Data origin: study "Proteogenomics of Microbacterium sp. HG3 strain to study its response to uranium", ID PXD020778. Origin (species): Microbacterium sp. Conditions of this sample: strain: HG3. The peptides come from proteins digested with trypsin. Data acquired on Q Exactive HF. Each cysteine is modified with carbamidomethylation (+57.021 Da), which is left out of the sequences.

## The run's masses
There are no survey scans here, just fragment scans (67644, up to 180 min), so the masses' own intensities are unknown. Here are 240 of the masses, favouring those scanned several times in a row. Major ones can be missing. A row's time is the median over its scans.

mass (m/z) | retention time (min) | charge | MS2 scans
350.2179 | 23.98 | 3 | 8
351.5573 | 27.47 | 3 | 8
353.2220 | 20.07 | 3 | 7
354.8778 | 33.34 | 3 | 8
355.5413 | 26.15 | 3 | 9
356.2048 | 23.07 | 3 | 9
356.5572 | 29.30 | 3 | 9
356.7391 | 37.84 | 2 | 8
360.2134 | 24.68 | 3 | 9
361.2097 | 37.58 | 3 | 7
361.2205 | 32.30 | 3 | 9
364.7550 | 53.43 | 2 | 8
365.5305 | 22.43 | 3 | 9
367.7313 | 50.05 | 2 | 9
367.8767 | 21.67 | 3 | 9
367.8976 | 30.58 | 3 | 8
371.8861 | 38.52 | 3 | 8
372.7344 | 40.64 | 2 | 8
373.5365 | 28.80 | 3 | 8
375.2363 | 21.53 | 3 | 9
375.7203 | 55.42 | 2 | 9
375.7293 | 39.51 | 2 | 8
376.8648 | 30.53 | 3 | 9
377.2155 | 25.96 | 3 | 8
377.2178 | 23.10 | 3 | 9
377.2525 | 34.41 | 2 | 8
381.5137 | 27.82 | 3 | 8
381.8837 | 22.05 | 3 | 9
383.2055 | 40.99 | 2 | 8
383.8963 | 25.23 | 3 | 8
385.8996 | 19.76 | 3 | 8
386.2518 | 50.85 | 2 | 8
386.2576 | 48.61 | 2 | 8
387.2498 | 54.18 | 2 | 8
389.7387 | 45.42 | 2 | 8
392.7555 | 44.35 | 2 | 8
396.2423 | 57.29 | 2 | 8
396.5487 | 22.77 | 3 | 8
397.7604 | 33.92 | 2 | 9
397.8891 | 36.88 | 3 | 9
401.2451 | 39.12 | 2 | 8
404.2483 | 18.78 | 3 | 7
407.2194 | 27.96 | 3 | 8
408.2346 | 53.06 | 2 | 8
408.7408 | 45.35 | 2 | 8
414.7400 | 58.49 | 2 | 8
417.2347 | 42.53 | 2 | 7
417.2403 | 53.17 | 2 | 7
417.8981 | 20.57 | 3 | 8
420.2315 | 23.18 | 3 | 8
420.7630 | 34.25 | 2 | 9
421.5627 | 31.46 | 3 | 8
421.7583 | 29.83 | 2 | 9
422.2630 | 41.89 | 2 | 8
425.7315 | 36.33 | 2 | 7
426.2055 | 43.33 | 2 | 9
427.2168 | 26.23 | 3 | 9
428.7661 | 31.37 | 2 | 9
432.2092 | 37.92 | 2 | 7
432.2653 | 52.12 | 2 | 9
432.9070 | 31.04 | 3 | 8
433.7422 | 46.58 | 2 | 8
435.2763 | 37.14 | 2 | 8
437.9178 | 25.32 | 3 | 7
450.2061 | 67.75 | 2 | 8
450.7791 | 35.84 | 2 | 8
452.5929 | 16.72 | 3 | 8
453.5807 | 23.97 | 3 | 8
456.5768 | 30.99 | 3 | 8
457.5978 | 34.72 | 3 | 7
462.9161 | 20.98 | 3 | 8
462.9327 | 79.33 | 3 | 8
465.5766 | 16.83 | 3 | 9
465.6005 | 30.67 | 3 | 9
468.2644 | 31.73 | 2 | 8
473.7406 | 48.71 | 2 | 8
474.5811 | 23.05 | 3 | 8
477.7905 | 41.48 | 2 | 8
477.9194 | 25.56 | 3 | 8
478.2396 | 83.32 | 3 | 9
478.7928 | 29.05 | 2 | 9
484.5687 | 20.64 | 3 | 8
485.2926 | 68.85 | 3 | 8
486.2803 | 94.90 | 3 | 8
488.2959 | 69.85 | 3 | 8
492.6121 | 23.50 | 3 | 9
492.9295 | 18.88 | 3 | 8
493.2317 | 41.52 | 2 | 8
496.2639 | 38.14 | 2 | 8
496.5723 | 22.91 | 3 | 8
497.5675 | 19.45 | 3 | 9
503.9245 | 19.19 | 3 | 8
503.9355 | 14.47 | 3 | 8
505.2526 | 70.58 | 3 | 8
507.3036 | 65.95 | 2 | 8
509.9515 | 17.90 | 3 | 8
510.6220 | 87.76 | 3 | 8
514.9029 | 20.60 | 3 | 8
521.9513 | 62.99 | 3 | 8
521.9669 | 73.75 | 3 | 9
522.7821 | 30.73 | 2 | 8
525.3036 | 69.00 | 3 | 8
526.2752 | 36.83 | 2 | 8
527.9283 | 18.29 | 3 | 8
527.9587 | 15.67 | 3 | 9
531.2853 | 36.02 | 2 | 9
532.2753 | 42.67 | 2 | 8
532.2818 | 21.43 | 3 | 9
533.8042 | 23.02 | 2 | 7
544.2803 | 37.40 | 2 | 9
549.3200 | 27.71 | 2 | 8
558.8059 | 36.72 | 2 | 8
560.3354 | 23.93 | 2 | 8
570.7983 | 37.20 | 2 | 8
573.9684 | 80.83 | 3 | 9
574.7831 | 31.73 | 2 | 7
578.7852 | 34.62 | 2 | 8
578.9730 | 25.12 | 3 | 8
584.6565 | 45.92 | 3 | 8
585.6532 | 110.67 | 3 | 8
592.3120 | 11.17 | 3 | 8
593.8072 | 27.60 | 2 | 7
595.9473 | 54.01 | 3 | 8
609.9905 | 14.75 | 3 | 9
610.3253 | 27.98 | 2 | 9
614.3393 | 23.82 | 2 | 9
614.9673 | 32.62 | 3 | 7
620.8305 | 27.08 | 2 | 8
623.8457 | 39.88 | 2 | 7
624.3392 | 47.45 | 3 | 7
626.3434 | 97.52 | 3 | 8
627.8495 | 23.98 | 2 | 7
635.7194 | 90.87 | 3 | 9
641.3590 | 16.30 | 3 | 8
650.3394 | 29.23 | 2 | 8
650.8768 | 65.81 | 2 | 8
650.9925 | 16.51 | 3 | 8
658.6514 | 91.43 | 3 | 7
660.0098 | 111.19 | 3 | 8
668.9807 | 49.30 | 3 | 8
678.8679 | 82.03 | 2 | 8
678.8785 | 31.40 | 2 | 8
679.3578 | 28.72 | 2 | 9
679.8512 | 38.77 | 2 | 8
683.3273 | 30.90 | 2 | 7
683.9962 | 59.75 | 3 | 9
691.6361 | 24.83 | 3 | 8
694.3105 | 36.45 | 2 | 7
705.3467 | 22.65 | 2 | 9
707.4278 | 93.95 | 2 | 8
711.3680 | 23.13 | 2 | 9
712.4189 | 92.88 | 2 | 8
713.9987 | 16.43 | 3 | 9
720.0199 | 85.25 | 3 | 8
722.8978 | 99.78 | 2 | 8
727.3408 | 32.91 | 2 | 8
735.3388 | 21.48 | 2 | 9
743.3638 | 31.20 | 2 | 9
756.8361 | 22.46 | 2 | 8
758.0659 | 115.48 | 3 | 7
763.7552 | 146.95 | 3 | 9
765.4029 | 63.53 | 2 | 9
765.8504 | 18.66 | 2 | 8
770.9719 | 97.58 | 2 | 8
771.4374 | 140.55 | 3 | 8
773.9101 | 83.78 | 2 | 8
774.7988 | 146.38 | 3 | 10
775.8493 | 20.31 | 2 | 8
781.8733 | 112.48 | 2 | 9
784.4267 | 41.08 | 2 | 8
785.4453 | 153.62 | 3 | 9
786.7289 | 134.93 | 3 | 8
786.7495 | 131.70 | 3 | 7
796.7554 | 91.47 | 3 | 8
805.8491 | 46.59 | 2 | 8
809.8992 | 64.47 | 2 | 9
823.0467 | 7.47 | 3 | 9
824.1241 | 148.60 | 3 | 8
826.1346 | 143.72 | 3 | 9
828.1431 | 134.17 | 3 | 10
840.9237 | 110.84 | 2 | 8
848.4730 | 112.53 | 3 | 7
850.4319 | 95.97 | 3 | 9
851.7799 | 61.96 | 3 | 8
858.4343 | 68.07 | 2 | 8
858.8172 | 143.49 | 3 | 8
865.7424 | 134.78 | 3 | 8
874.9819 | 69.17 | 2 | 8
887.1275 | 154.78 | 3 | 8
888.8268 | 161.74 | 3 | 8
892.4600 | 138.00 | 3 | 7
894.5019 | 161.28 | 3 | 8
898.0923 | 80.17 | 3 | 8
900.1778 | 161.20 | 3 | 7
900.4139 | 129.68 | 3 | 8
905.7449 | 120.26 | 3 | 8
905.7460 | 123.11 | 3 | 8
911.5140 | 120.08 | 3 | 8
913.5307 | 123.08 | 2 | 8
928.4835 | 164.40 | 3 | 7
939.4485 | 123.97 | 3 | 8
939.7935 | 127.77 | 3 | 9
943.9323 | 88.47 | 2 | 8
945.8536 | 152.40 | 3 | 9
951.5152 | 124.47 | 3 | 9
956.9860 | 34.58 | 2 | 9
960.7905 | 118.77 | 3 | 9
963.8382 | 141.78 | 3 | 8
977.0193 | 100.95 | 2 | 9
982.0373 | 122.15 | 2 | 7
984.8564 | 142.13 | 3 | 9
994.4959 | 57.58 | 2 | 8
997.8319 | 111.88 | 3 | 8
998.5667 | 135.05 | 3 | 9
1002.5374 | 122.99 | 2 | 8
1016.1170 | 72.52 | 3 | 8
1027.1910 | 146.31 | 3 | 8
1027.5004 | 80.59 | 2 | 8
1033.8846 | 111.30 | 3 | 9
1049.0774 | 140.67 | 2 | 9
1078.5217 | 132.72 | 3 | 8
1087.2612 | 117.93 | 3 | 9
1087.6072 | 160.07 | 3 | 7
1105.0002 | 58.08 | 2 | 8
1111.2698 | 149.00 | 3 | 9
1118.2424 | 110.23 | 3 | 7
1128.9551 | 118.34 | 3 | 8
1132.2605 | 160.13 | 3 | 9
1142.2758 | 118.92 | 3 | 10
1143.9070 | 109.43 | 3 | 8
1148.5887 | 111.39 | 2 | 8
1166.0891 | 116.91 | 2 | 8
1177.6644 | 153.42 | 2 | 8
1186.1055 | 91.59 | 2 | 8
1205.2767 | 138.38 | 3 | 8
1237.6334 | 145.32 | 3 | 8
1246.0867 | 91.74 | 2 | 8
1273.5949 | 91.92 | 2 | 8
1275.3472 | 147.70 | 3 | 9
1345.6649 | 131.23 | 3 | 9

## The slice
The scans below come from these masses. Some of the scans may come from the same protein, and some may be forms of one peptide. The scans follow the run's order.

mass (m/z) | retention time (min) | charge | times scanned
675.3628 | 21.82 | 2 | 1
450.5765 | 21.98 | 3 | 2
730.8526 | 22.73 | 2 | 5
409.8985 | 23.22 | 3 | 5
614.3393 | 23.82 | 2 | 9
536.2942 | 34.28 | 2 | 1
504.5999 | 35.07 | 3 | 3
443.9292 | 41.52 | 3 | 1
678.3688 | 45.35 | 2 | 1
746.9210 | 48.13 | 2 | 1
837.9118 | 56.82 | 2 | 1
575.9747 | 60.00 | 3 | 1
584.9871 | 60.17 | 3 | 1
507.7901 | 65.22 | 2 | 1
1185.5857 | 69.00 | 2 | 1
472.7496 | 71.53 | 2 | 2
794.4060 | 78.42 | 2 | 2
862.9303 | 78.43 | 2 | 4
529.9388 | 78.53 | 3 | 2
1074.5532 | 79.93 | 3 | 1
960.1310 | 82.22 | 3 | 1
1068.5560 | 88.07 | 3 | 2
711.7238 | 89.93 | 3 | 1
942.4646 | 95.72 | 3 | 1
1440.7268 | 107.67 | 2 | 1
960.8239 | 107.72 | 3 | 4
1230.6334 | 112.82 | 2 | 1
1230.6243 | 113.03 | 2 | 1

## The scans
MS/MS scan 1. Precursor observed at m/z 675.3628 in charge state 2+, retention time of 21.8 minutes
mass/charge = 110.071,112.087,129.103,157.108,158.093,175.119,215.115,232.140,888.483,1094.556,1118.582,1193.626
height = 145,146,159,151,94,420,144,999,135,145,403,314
Hits:
* RVVEQYITEGR	99%
Protein: rRNA pseudouridine synthase (NMQ05_06835, A0ACD4B9X4, Microbacterium maritypicum)
Peak identities:
immonium R-NH3 112.087
y1-H2O 157.108
y1-NH3 158.093
y1 175.119
y2-NH3 215.115
y2 232.140
b7 888.483
y9 1094.556
b9 1118.582
y10 1193.626

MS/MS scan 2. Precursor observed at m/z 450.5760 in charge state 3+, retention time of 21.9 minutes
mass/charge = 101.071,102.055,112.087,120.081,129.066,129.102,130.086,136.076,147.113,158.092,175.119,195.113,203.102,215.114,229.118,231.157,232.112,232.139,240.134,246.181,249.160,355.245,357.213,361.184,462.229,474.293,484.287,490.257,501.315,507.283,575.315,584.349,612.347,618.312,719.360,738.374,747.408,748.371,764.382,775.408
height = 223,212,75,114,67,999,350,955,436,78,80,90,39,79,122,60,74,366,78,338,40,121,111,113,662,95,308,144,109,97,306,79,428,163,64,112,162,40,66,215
Hits:
* RVVEQYITEGR	99%
Protein: rRNA pseudouridine synthase (NMQ05_06835, A0ACD4B9X4, Microbacterium maritypicum)
Peak identities:
immonium Q 101.071
immonium E 102.055
immonium R-NH3 112.087
immonium Y 136.076
y1-NH3 158.092
y1 175.119
y2-NH3 215.114
internal-VE 229.118
y2 232.139
b3 355.245
y3 361.184
y4 462.229
b4 484.287
y5 575.315
a5 584.349
b5 612.347
y6 738.374
b6 775.408

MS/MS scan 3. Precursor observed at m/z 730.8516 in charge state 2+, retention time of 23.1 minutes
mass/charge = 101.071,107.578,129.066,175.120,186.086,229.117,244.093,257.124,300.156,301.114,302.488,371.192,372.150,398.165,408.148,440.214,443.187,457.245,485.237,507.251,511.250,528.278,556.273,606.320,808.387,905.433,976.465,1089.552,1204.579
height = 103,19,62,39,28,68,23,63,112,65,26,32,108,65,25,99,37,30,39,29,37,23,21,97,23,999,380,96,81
Hits:
* AGQDLAPSDVSSSAR	99%
Peak identities:
a2 101.071
b2 129.066
y1 175.120
internal-GQ 186.086
internal-DL 229.117
internal-QD 244.093
b3 257.124
internal-DLA 300.156
internal-GQD 301.114
b4 372.150
b5 485.237
y5 507.251
a6 528.278
b6 556.273
y6 606.320
y8 808.387
y9 905.433
y10 976.465
y11 1089.552
y12 1204.579

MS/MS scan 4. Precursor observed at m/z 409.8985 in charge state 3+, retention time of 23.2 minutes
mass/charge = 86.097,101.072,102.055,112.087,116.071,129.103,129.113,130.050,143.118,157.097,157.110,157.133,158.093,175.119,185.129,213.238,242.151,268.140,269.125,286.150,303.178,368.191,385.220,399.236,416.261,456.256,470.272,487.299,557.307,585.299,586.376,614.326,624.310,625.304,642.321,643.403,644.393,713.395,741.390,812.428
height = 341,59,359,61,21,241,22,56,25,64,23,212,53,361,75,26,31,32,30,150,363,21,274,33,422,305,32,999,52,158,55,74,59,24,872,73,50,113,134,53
Hits:
* RIDAEGVALQR	85%
* RLDAEGVALQR	10%
The I/L forms fit the peaks equally well.
Protein: Pyruvate dehydrogenase (Acetyl-transferring) E1 component subunit alpha (pdhA, A0AAJ6AQU3, Microbacterium maritypicum)
Peak identities for the leading candidate:
immonium L/I 86.097
immonium Q 101.072
immonium E 102.055
immonium R-NH3 112.087
internal-GV-CO 129.103
a1 129.113
internal-GV 157.097
y1-H2O 157.110
internal-AL-CO 157.133
y1-NH3 158.093
y1 175.119
internal-AL 185.129
internal-LQ 242.151
y2-NH3 286.150
y2 303.178
b3-NH3 368.191
b3 385.220
y3-NH3 399.236
y3 416.261
b4 456.256
y4-NH3 470.272
y4 487.299
a5 557.307
b5 585.299
a6 614.326
b6-H2O 624.310
b6 642.321
a7 713.395
b7 741.390
b8 812.428

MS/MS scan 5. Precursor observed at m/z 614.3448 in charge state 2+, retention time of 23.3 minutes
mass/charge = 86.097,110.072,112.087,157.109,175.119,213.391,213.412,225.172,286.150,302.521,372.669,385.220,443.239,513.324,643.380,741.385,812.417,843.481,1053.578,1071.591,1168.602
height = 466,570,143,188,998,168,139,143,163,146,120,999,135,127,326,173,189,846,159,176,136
The same neutral mass as scan 4, at another charge and at about the same time. Recurring here: scan 4's b3, b7, b8 and y1.
Hits:
* RIDAEGVALQR	85%
* RLDAEGVALQR	10%
The I/L forms fit the peaks equally well.
Protein: Pyruvate dehydrogenase (Acetyl-transferring) E1 component subunit alpha (pdhA, A0AAJ6AQU3, Microbacterium maritypicum)
Peak identities for the leading candidate:
immonium L/I 86.097
immonium R-NH3 112.087
y1-H2O 157.109
y1 175.119
y2-NH3 286.150
b3 385.220
y6 643.380
b7 741.385
b8 812.417
y8 843.481
b10 1053.578
y10 1071.591

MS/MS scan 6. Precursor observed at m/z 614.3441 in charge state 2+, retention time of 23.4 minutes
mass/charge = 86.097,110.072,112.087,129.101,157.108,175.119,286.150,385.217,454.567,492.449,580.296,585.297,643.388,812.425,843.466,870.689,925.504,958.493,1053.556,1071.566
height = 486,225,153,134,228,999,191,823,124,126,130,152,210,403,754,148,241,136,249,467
Same neutral mass as scan 4, in a different charge state and at about the same time. The peaks in common include scan 4's b3, b5, b8 and y1.
Hits:
* RIDAEGVALQR	85%
* RLDAEGVALQR	10%
The I/L forms fit the peaks equally well.
Protein: Pyruvate dehydrogenase (Acetyl-transferring) E1 component subunit alpha (pdhA, A0AAJ6AQU3, Microbacterium maritypicum)
Peak identities for the leading candidate:
immonium L/I 86.097
immonium R-NH3 112.087
y1-H2O 157.108
y1 175.119
y2-NH3 286.150
b3 385.217
b5 585.297
y6 643.388
b8 812.425
y8 843.466
b9 925.504
y9 958.493
b10 1053.556
y10 1071.566

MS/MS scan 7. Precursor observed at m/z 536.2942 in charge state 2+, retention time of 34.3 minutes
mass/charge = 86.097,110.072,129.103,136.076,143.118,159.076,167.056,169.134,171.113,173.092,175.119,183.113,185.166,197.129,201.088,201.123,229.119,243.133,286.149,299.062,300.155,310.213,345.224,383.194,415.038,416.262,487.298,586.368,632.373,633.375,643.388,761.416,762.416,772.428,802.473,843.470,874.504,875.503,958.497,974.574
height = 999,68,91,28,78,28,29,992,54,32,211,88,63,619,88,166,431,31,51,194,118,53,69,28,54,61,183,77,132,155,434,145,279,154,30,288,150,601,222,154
Relative to scan 6, this peptide measures about 156.10 Da lighter. Shared peaks include that scan's y1, y6, y8 and y9. Shifted by that mass: scan 6's b3 to 229.119 (b2 here).
Hits:
* IDAEGVALQR	85%
* LDAEGVALQR	10%
The I/L forms fit the peaks equally well.
Protein: Pyruvate dehydrogenase (Acetyl-transferring) E1 component subunit alpha (pdhA, A0AAJ6AQU3, Microbacterium maritypicum)
Peak identities for the leading candidate:
immonium L/I 86.097
internal-VA-CO 143.118
internal-VA 171.113
internal-AE-CO 173.092
y1 175.119
internal-AE 201.088
a2 201.123
b2 229.119
y2-NH3 286.149
b3 300.155
y3 416.262
y4 487.298
y5 586.368
y6 643.388
y7 772.428
y8 843.470
y9 958.497

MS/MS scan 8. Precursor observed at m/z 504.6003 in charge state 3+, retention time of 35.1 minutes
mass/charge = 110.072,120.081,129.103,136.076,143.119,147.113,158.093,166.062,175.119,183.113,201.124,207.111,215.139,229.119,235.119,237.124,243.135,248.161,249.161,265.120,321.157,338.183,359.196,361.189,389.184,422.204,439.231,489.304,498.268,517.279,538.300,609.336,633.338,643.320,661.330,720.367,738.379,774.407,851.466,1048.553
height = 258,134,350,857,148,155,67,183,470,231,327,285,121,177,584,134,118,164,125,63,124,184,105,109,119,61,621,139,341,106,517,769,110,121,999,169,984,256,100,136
Hits:
* SGKGPAYIEAVTYR	99%
Protein: Pyruvate dehydrogenase (Acetyl-transferring) E1 component subunit alpha (pdhA, A0AAJ6AQU3, Microbacterium maritypicum)
Peak identities:
immonium Y 136.076
y1-NH3 158.093
y1 175.119
internal-VT-H2O 183.113
internal-VT 201.124
internal-IE-CO 215.139
internal-TY-CO 237.124
internal-IE 243.135
internal-TY 265.120
y2-NH3 321.157
y2 338.183
internal-GPAY 389.184
y3-NH3 422.204
y3 439.231
b6 498.268
y4 538.300
y5 609.336
a7 633.338
b7-H2O 643.320
b7 661.330
y6-H2O 720.367
y6 738.379
y7 851.466

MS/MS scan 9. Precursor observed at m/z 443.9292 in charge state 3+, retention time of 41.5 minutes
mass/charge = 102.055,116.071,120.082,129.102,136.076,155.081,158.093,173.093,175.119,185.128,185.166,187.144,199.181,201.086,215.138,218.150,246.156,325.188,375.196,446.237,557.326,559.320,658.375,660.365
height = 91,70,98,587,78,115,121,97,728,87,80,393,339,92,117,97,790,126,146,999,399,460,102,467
Hits:
* TDKVIITIAEAR	99%
Protein: DNA polymerase III subunit delta (NMQ05_13855, A0ACD4B3F4, Microbacterium maritypicum)
Peak identities:
immonium E 102.055
y1-NH3 158.093
b3++ 173.093
y1 175.119
internal-IA 185.128
internal-IT-CO 187.144
internal-AE 201.086
internal-IT 215.138
y2 246.156
y3 375.196
y4 446.237
b5 557.326
y5 559.320
y6 660.365

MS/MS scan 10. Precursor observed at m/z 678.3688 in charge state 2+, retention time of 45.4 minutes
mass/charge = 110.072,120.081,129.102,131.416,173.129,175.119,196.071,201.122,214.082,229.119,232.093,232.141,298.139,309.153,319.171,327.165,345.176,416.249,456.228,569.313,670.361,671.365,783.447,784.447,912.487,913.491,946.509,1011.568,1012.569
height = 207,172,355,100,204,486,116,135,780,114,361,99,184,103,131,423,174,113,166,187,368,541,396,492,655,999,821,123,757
Hits:
* GSSLVELTLHSGR	99%
Protein: rRNA pseudouridine synthase (NMQ05_06835, A0ACD4B9X4, Microbacterium maritypicum)
Peak identities:
immonium H 110.072
internal-SL-CO 173.129
y1 175.119
internal-SL 201.122
b3-H2O 214.082
internal-VE 229.119
b3 232.093
y2 232.141
y3 319.171
b4-H2O 327.165
b4 345.176
y4 456.228
y5 569.313
y6 670.361
y7 783.447
y8 912.487
y9 1011.568

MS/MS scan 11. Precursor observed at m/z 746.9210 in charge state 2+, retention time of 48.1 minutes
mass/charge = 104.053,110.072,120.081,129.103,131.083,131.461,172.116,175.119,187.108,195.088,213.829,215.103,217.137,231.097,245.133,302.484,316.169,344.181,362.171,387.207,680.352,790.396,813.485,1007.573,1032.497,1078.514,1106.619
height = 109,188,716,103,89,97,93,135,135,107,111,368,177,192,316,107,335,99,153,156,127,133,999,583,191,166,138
Hits:
* MLAAVGHPVTELVR	90%
Protein: rRNA pseudouridine synthase (NMQ05_06835, A0ACD4B9X4, Microbacterium maritypicum)
Peak identities:
immonium M 104.053
immonium H 110.072
y1 175.119
internal-GH 195.088
a2 217.137
internal-TE 231.097
b2 245.133
b3 316.169
internal-TEL 344.181
b4 387.207
b7 680.352
y7 813.485
y9 1007.573
y10 1106.619

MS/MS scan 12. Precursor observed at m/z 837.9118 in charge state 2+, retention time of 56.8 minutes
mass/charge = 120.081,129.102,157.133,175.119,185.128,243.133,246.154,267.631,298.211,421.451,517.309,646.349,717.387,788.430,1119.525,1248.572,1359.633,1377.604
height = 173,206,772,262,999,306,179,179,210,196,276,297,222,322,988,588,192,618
Hits:
* AIIEESQ[+0.9840]DAAEGTLAR	95%
Peak identities:
a2 157.133
y1 175.119
b2 185.128
internal-IE 243.133
y2 246.154
b3 298.211
y5 517.309
y6 646.349
y7 717.387
y8 788.430
y11 1119.525
y12 1248.572
y13 1377.604

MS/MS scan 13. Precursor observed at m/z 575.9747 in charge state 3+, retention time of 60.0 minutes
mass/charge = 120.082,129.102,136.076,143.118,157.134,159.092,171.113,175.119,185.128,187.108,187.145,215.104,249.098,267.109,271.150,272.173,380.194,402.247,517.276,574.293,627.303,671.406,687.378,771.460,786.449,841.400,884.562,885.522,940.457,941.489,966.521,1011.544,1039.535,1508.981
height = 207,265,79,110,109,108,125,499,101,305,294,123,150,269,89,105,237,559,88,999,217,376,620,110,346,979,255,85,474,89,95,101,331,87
Hits:
* NRPGAMVDVVIGDGIGR	99%
Protein: Probable DNA 3'-5' helicase RecG (F6W70_07495, A0AAD3X4R3, Microbacterium maritypicum)
Peak identities:
internal-IG-CO 143.118
internal-IG 171.113
y1 175.119
internal-VD-CO 187.108
internal-VD 215.104
b2 271.150
y4 402.247
y5 517.276
y6 574.293
b6 627.303
y7 687.378
y8 786.449
b8 841.400
y9 885.522
b9 940.457
a10 1011.544
b10 1039.535

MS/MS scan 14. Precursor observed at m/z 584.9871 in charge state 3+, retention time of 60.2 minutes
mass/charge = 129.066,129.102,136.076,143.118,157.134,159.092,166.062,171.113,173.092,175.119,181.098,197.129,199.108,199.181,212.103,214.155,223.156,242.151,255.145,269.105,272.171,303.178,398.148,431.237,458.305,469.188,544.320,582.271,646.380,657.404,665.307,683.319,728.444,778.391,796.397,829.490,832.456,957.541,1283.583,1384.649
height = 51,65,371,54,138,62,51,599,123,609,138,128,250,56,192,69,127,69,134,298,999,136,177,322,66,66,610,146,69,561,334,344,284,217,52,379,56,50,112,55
Hits:
* MHEALTLQTALLQQR	99%
Protein: Probable DNA 3'-5' helicase RecG (F6W70_07495, A0AAD3X4R3, Microbacterium maritypicum)
Peak identities:
internal-TA 173.092
y1 175.119
internal-LQ-CO 214.155
internal-LQ 242.151
b2 269.105
y2 303.178
b3 398.148
y3 431.237
b4 469.188
y4 544.320
b5 582.271
y5 657.404
b6-H2O 665.307
b6 683.319
y6 728.444
b7-H2O 778.391
b7 796.397
y7 829.490
y8 957.541

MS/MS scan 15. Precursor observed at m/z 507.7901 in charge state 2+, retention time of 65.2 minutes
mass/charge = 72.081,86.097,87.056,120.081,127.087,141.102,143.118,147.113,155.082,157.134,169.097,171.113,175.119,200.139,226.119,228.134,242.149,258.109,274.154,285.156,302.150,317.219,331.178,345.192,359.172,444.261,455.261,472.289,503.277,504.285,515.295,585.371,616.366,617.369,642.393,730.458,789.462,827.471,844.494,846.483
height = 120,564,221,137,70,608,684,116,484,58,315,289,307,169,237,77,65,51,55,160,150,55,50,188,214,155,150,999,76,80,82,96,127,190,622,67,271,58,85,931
Hits:
* APGFGIPSLR	99%
Protein: a variant or close relative of Pyruvate dehydrogenase (Acetyl-transferring) E1 component subunit alpha (pdhA, A0AAJ6AQU3, Microbacterium maritypicum)
Peak identities:
immonium L/I 86.097
immonium F 120.081
internal-PG-CO 127.087
a2 141.102
internal-GI-CO 143.118
internal-PG 155.082
b2 169.097
internal-GI 171.113
y1 175.119
b3 226.119
internal-PGF 302.150
internal-PGFG 359.172
y4-NH3 455.261
y4 472.289
y5 585.371
y6 642.393
y7 789.462
y8 846.483

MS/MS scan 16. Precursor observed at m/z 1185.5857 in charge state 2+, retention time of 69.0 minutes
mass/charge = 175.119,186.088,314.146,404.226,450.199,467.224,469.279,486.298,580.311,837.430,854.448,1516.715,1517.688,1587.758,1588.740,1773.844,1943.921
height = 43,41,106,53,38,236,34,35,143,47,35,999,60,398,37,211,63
Hits:
* QGQLGLWAPCQGQEATQIGTAR	90%
Protein: Pyruvate dehydrogenase (Acetyl-transferring) E1 component subunit alpha (pdhA, A0AAJ6AQU3, Microbacterium maritypicum)
Peak identities:
y1 175.119
b2 186.088
b3 314.146
y4 404.226
b5-NH3 467.224
b6-NH3 580.311
b8-NH3 837.430
b8 854.448
y14 1516.715
y15 1587.758
y16 1773.844
y18 1943.921

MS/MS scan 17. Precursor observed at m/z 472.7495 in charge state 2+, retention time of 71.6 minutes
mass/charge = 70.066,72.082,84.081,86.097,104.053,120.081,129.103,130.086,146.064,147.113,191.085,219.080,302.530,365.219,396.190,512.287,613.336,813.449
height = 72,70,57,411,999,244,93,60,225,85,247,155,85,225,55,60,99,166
Hits:
* MSLTFFAK	99%
Protein: Probable DNA 3'-5' helicase RecG (F6W70_07495, A0AAD3X4R3, Microbacterium maritypicum)
Peak identities:
immonium K-NH3 84.081
immonium L/I 86.097
immonium M 104.053
immonium F 120.081
y1-H2O 129.103
y1-NH3 130.086
y1 147.113
a2 191.085
b2 219.080
y3 365.219
internal-TFF 396.190
y4 512.287
y5 613.336
y7 813.449

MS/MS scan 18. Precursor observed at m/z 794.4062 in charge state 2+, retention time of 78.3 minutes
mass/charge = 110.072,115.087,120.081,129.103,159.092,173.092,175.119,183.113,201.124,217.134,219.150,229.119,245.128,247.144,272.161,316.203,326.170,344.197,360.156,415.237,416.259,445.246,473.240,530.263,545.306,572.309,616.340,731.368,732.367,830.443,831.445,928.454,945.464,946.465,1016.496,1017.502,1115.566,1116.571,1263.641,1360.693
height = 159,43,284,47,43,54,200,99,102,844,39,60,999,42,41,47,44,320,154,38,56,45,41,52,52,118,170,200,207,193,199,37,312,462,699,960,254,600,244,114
Hits:
* LDPFVADVDAEQLR	99%
Protein: Pyruvate dehydrogenase (Acetyl-transferring) E1 component subunit alpha (pdhA, A0AAJ6AQU3, Microbacterium maritypicum)
Peak identities:
immonium F 120.081
y1 175.119
a2 201.124
b2 229.119
b3 326.170
internal-PFV 344.197
internal-DPF 360.156
y3 416.259
a4 445.246
b4 473.240
internal-PFVAD 530.263
y4 545.306
b5 572.309
y5 616.340
y6 731.368
y7 830.443
y7 isotope 831.445
y8 945.464
y9 1016.496
y10 1115.566

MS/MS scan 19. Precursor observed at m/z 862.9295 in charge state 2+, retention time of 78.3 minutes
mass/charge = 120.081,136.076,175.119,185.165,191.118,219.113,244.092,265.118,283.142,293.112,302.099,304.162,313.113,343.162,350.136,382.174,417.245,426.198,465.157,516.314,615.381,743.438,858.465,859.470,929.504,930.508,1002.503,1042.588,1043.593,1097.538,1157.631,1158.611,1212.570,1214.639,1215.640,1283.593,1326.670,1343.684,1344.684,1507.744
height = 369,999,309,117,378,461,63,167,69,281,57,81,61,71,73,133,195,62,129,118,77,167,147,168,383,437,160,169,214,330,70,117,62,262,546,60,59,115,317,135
Hits:
* AFYEGDIADQVVLER	99%
Peak identities:
immonium F 120.081
immonium Y 136.076
y1 175.119
a2 191.118
b2 219.113
internal-DQ 244.092
internal-YE-CO 265.118
internal-YE 293.112
internal-EGD 302.099
y2 304.162
internal-DQV 343.162
internal-YEG 350.136
b3 382.174
y3 417.245
internal-YEGD 465.157
y4 516.314
y5 615.381
y6 743.438
y7 858.465
y8 929.504
y8 isotope 930.508
y9 1042.588
y9 isotope 1043.593
y11 1214.639
y12 1343.684

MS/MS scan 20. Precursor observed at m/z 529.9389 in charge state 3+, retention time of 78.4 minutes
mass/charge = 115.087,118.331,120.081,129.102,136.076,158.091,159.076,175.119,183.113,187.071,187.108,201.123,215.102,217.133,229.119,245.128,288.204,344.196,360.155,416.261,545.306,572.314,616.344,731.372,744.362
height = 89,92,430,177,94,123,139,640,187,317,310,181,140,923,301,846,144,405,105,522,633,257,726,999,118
Same neutral mass as scan 18, at another charge and at about the same time. Recurring here: scan 18's b2, b5, y1, y3, y4, y5 and y6.
Hits:
* LDPFVADVDAEQLR	99%
Protein: Pyruvate dehydrogenase (Acetyl-transferring) E1 component subunit alpha (pdhA, A0AAJ6AQU3, Microbacterium maritypicum)
Peak identities:
immonium F 120.081
y1-NH3 158.091
internal-AD-CO 159.076
y1 175.119
internal-AD 187.071
internal-DV-CO 187.108
a2 201.123
internal-DV 215.102
internal-PF-CO 217.133
b2 229.119
internal-PF 245.128
y2 288.204
internal-PFV 344.196
internal-DPF 360.155
y3 416.261
y4 545.306
b5 572.314
y5 616.344
y6 731.372

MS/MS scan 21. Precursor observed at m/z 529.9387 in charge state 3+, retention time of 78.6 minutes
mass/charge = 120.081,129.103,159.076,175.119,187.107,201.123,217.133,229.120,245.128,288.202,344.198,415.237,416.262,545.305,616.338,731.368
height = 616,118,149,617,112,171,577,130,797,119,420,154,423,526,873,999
Same precursor as scan 20 and at about the same time. Shared peaks include that scan's b2, y1, y2, y3, y4, y5 and y6.
Hits:
* LDPFVADVDAEQLR	99%
Protein: Pyruvate dehydrogenase (Acetyl-transferring) E1 component subunit alpha (pdhA, A0AAJ6AQU3, Microbacterium maritypicum)
Peak identities:
immonium F 120.081
y1 175.119
a2 201.123
internal-PF-CO 217.133
b2 229.120
internal-PF 245.128
y2 288.202
internal-PFV 344.198
internal-PFVA 415.237
y3 416.262
y4 545.305
y5 616.338
y6 731.368

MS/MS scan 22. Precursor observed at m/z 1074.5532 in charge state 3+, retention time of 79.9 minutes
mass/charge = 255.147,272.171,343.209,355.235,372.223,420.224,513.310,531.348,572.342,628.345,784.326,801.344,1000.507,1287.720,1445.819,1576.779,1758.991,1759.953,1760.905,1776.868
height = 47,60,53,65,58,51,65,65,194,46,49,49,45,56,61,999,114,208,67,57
Hits:
* DGTSNTGSVPSVVLM[+15.9949]PTDGTGPTIVAVHAVAPR via the M+2 peak	60%
Peak identities:
y2-NH3 255.147
y2 272.171
y3 343.209
y5 513.310
b9-H2O 801.344
y15 1445.819

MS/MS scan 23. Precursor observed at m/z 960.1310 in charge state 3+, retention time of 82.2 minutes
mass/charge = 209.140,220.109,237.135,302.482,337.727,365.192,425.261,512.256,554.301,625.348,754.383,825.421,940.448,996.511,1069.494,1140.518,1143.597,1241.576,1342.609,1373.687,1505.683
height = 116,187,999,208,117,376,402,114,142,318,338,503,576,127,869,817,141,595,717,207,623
Hits:
* VHQFNKLEMFVYTTAEDAEAEHLR	99%
Peak identities:
a2 209.140
b2 237.135
b3 365.192
y3 425.261
b4 512.256
y4 554.301
y5 625.348
y6 754.383
y7 825.421
y8 940.448
b8 996.511
y9 1069.494
y10 1140.518
y11 1241.576
y12 1342.609
b11 1373.687
y13 1505.683

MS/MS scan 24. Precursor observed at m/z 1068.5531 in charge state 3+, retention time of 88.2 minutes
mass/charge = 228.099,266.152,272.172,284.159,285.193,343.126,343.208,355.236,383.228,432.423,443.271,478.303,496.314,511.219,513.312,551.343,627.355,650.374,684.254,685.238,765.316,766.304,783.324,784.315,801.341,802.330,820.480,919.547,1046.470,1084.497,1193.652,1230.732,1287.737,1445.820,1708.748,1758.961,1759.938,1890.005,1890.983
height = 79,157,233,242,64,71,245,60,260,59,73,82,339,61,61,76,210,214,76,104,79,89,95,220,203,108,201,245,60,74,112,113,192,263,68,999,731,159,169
Hits:
* DGTSNTGSVPSVVLMPTDGTGPTIVAVHAVAPR	90%
Peak identities:
internal-SVP-H2O 266.152
y2 272.172
internal-SVP 284.159
b4-H2O 343.126
y3 343.208
internal-VPSV 383.228
internal-VVLM 443.271
internal-PSVVL 496.314
y5 513.312
internal-PSVVLM 627.355
y6 650.374
b9-H2O 801.341
b9-NH3 802.330
y8 820.480
y9 919.547
b12-H2O 1084.497
y12 1230.732
y15 1445.820
y18 1758.961
y19 1890.005

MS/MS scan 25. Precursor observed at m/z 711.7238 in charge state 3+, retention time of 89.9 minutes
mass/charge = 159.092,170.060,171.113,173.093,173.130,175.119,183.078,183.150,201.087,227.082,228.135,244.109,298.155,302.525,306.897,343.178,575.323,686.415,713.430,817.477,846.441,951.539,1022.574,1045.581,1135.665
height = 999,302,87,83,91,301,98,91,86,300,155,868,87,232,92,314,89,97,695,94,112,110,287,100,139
Hits:
* WGVVQLDEALATHPTLGGLR	90%
Protein: Probable DNA 3'-5' helicase RecG (F6W70_07495, A0AAD3X4R3, Microbacterium maritypicum)
Peak identities:
immonium W 159.092
internal-LG 171.113
internal-AT 173.093
y1 175.119
internal-EA-H2O 183.078
internal-EA 201.087
internal-VQ 228.135
b2 244.109
b3 343.178
y7 713.430
y9 951.539
y10 1022.574
y11 1135.665

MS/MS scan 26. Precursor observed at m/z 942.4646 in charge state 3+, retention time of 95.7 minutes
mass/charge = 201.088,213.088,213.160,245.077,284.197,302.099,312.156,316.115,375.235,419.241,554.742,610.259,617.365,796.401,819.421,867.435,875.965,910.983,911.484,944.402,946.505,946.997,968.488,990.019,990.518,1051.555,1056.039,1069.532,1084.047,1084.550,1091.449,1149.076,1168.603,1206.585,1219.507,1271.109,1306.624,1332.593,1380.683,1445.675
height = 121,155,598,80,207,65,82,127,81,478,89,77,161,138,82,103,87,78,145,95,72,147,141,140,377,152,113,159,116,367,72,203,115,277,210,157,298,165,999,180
Hits:
* VLAEDEGM[+15.9949]SAGLAATAVGDYRDLETVR	60%
Peak identities:
b2 213.160
b3 284.197
y3 375.235
y5 617.365
y8 1051.555
y10-NH3 1206.585
Likely interfering peptide: GFASIHESDM[+15.9949]QLIPDVTTAYVDPFR/3 at m/z 942.45, with y3 419.241, y6 796.401, y7 867.435, y8 968.488, y9 1069.532, b10 1091.449, y10 1168.603, b11 1219.507, b12 1332.593, y12 1380.683, b13 1445.675

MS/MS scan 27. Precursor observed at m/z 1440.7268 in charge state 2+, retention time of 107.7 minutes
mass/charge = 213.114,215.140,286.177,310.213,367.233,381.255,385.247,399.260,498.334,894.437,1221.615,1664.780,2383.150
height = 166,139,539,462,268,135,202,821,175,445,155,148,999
Hits:
* LTLAVPEYSELNSIEDLVGKGGEFDGK	60%
Peak identities:
b2 215.140
internal-TLA 286.177
b3-H2O 310.213
b4-H2O 381.255
internal-TLAV 385.247
b4 399.260
b5 498.334
y9 894.437
y12 1221.615
y16 1664.780
y22 2383.150

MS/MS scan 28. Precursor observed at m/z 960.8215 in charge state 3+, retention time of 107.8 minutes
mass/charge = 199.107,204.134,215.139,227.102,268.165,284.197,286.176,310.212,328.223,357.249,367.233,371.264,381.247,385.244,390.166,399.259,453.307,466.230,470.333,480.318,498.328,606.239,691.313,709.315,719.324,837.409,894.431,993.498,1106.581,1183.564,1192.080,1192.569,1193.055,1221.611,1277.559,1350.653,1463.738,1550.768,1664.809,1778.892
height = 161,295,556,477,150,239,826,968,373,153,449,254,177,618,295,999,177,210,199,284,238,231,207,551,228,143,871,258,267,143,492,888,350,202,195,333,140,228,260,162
Hits:
* LTLAVPEYSELNSIEDLVGKGGEFDGK	99%
Peak identities:
internal-PE-CO 199.107
y2 204.134
b2 215.139
internal-PE 227.102
internal-AVP 268.165
internal-LAV 284.197
internal-TLA 286.176
b3-H2O 310.212
b3 328.223
a4 371.264
b4-H2O 381.247
internal-TLAV 385.244
internal-PEY 390.166
b4 399.259
y4 466.230
a5 470.333
b5-H2O 480.318
b5 498.328
internal-PEYSE 606.239
y7 709.315
internal-PEYSEL 719.324
y8 837.409
y9 894.431
y10 993.498
y11 1106.581
y22-NH3++ 1183.564
y12 1221.611
y13 1350.653
y14 1463.738
y15 1550.768
y16 1664.809

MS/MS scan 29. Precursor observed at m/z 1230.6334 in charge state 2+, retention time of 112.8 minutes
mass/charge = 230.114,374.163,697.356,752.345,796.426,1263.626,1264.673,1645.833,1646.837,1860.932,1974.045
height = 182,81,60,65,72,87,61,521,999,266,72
Hits:
* TQGSIIDVPDAVTNALLSEESATK via the M+1 peak	60%
Peak identities:
b2 230.114
b4 374.163
b7-H2O 697.356
b8-H2O 796.426
y12 1263.626
y16 1645.833
y16 isotope 1646.837

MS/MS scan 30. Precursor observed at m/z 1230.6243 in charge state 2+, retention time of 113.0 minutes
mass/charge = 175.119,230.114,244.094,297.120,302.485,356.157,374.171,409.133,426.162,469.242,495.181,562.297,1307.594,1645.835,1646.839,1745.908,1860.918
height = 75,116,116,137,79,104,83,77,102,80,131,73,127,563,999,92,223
Hits:
* TQGSIIDVPDAVTN[+0.9840]ALLSEESATK	45%
Peak identities:
b2 230.114
b4-H2O 356.157
b4 374.171
b5-H2O 469.242
y16 1646.839
y17 1745.908
y18 1860.918

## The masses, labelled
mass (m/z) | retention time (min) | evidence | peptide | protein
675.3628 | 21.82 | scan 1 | RVVEQYITEGR | rRNA pseudouridine synthase (A0ACD4B9X4)
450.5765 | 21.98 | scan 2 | RVVEQYITEGR | rRNA pseudouridine synthase (A0ACD4B9X4)
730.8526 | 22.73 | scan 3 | AGQDLAPSDVSSSAR | -
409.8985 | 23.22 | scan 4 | RIDAEGVALQR | pdhA
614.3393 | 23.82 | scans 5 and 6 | RIDAEGVALQR | pdhA
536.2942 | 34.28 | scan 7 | IDAEGVALQR | pdhA
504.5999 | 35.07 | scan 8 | SGKGPAYIEAVTYR | pdhA
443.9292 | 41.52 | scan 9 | TDKVIITIAEAR | DNA polymerase III subunit delta (A0ACD4B3F4)
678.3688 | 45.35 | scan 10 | GSSLVELTLHSGR | rRNA pseudouridine synthase (A0ACD4B9X4)
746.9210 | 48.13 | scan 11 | MLAAVGHPVTELVR | rRNA pseudouridine synthase (A0ACD4B9X4)
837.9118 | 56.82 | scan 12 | AIIEESQ[+0.9840]DAAEGTLAR | -
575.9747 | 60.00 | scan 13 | NRPGAMVDVVIGDGIGR | Probable DNA 3'-5' helicase RecG (A0AAD3X4R3)
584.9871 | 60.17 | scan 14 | MHEALTLQTALLQQR | Probable DNA 3'-5' helicase RecG (A0AAD3X4R3)
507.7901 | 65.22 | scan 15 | APGFGIPSLR | a variant or close relative of pdhA
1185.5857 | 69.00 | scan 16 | QGQLGLWAPCQGQEATQIGTAR | pdhA
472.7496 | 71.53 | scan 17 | MSLTFFAK | Probable DNA 3'-5' helicase RecG (A0AAD3X4R3)
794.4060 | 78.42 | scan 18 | LDPFVADVDAEQLR | pdhA
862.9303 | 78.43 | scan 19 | AFYEGDIADQVVLER | -
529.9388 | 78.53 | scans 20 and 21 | LDPFVADVDAEQLR | pdhA
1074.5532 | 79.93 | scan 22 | DGTSNTGSVPSVVLM[+15.9949]PTDGTGPTIVAVHAVAPR via the M+2 peak (uncertain) | -
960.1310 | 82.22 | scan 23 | VHQFNKLEMFVYTTAEDAEAEHLR | -
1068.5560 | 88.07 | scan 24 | DGTSNTGSVPSVVLMPTDGTGPTIVAVHAVAPR | -
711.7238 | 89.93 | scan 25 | WGVVQLDEALATHPTLGGLR | Probable DNA 3'-5' helicase RecG (A0AAD3X4R3)
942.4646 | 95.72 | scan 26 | VLAEDEGM[+15.9949]SAGLAATAVGDYRDLETVR (uncertain) | -
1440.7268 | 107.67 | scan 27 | LTLAVPEYSELNSIEDLVGKGGEFDGK (uncertain) | -
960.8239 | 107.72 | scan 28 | LTLAVPEYSELNSIEDLVGKGGEFDGK | -
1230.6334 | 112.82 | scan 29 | TQGSIIDVPDAVTNALLSEESATK via the M+1 peak (uncertain) | -
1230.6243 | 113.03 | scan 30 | TQGSIIDVPDAVTN[+0.9840]ALLSEESATK (only a guess) | -

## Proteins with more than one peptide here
- Scans 1, 2, 10 and 11: 3 peptides of rRNA pseudouridine synthase (NMQ05_06835, A0ACD4B9X4, Microbacterium maritypicum). These scans cover residues 32-42, 189-201 and 208-221 of its 268 residues.
- Scans 4, 5, 6, 7, 8, 15, 16, 18, 20 and 21: 6 peptides of Pyruvate dehydrogenase (Acetyl-transferring) E1 component subunit alpha (pdhA, A0AAJ6AQU3, Microbacterium maritypicum) or of its close relatives.
- Scans 13, 14, 17 and 25: 4 peptides of Probable DNA 3'-5' helicase RecG (F6W70_07495, A0AAD3X4R3, Microbacterium maritypicum). These scans cover residues 75-99, 228-242 and 523-542 of its 724 residues.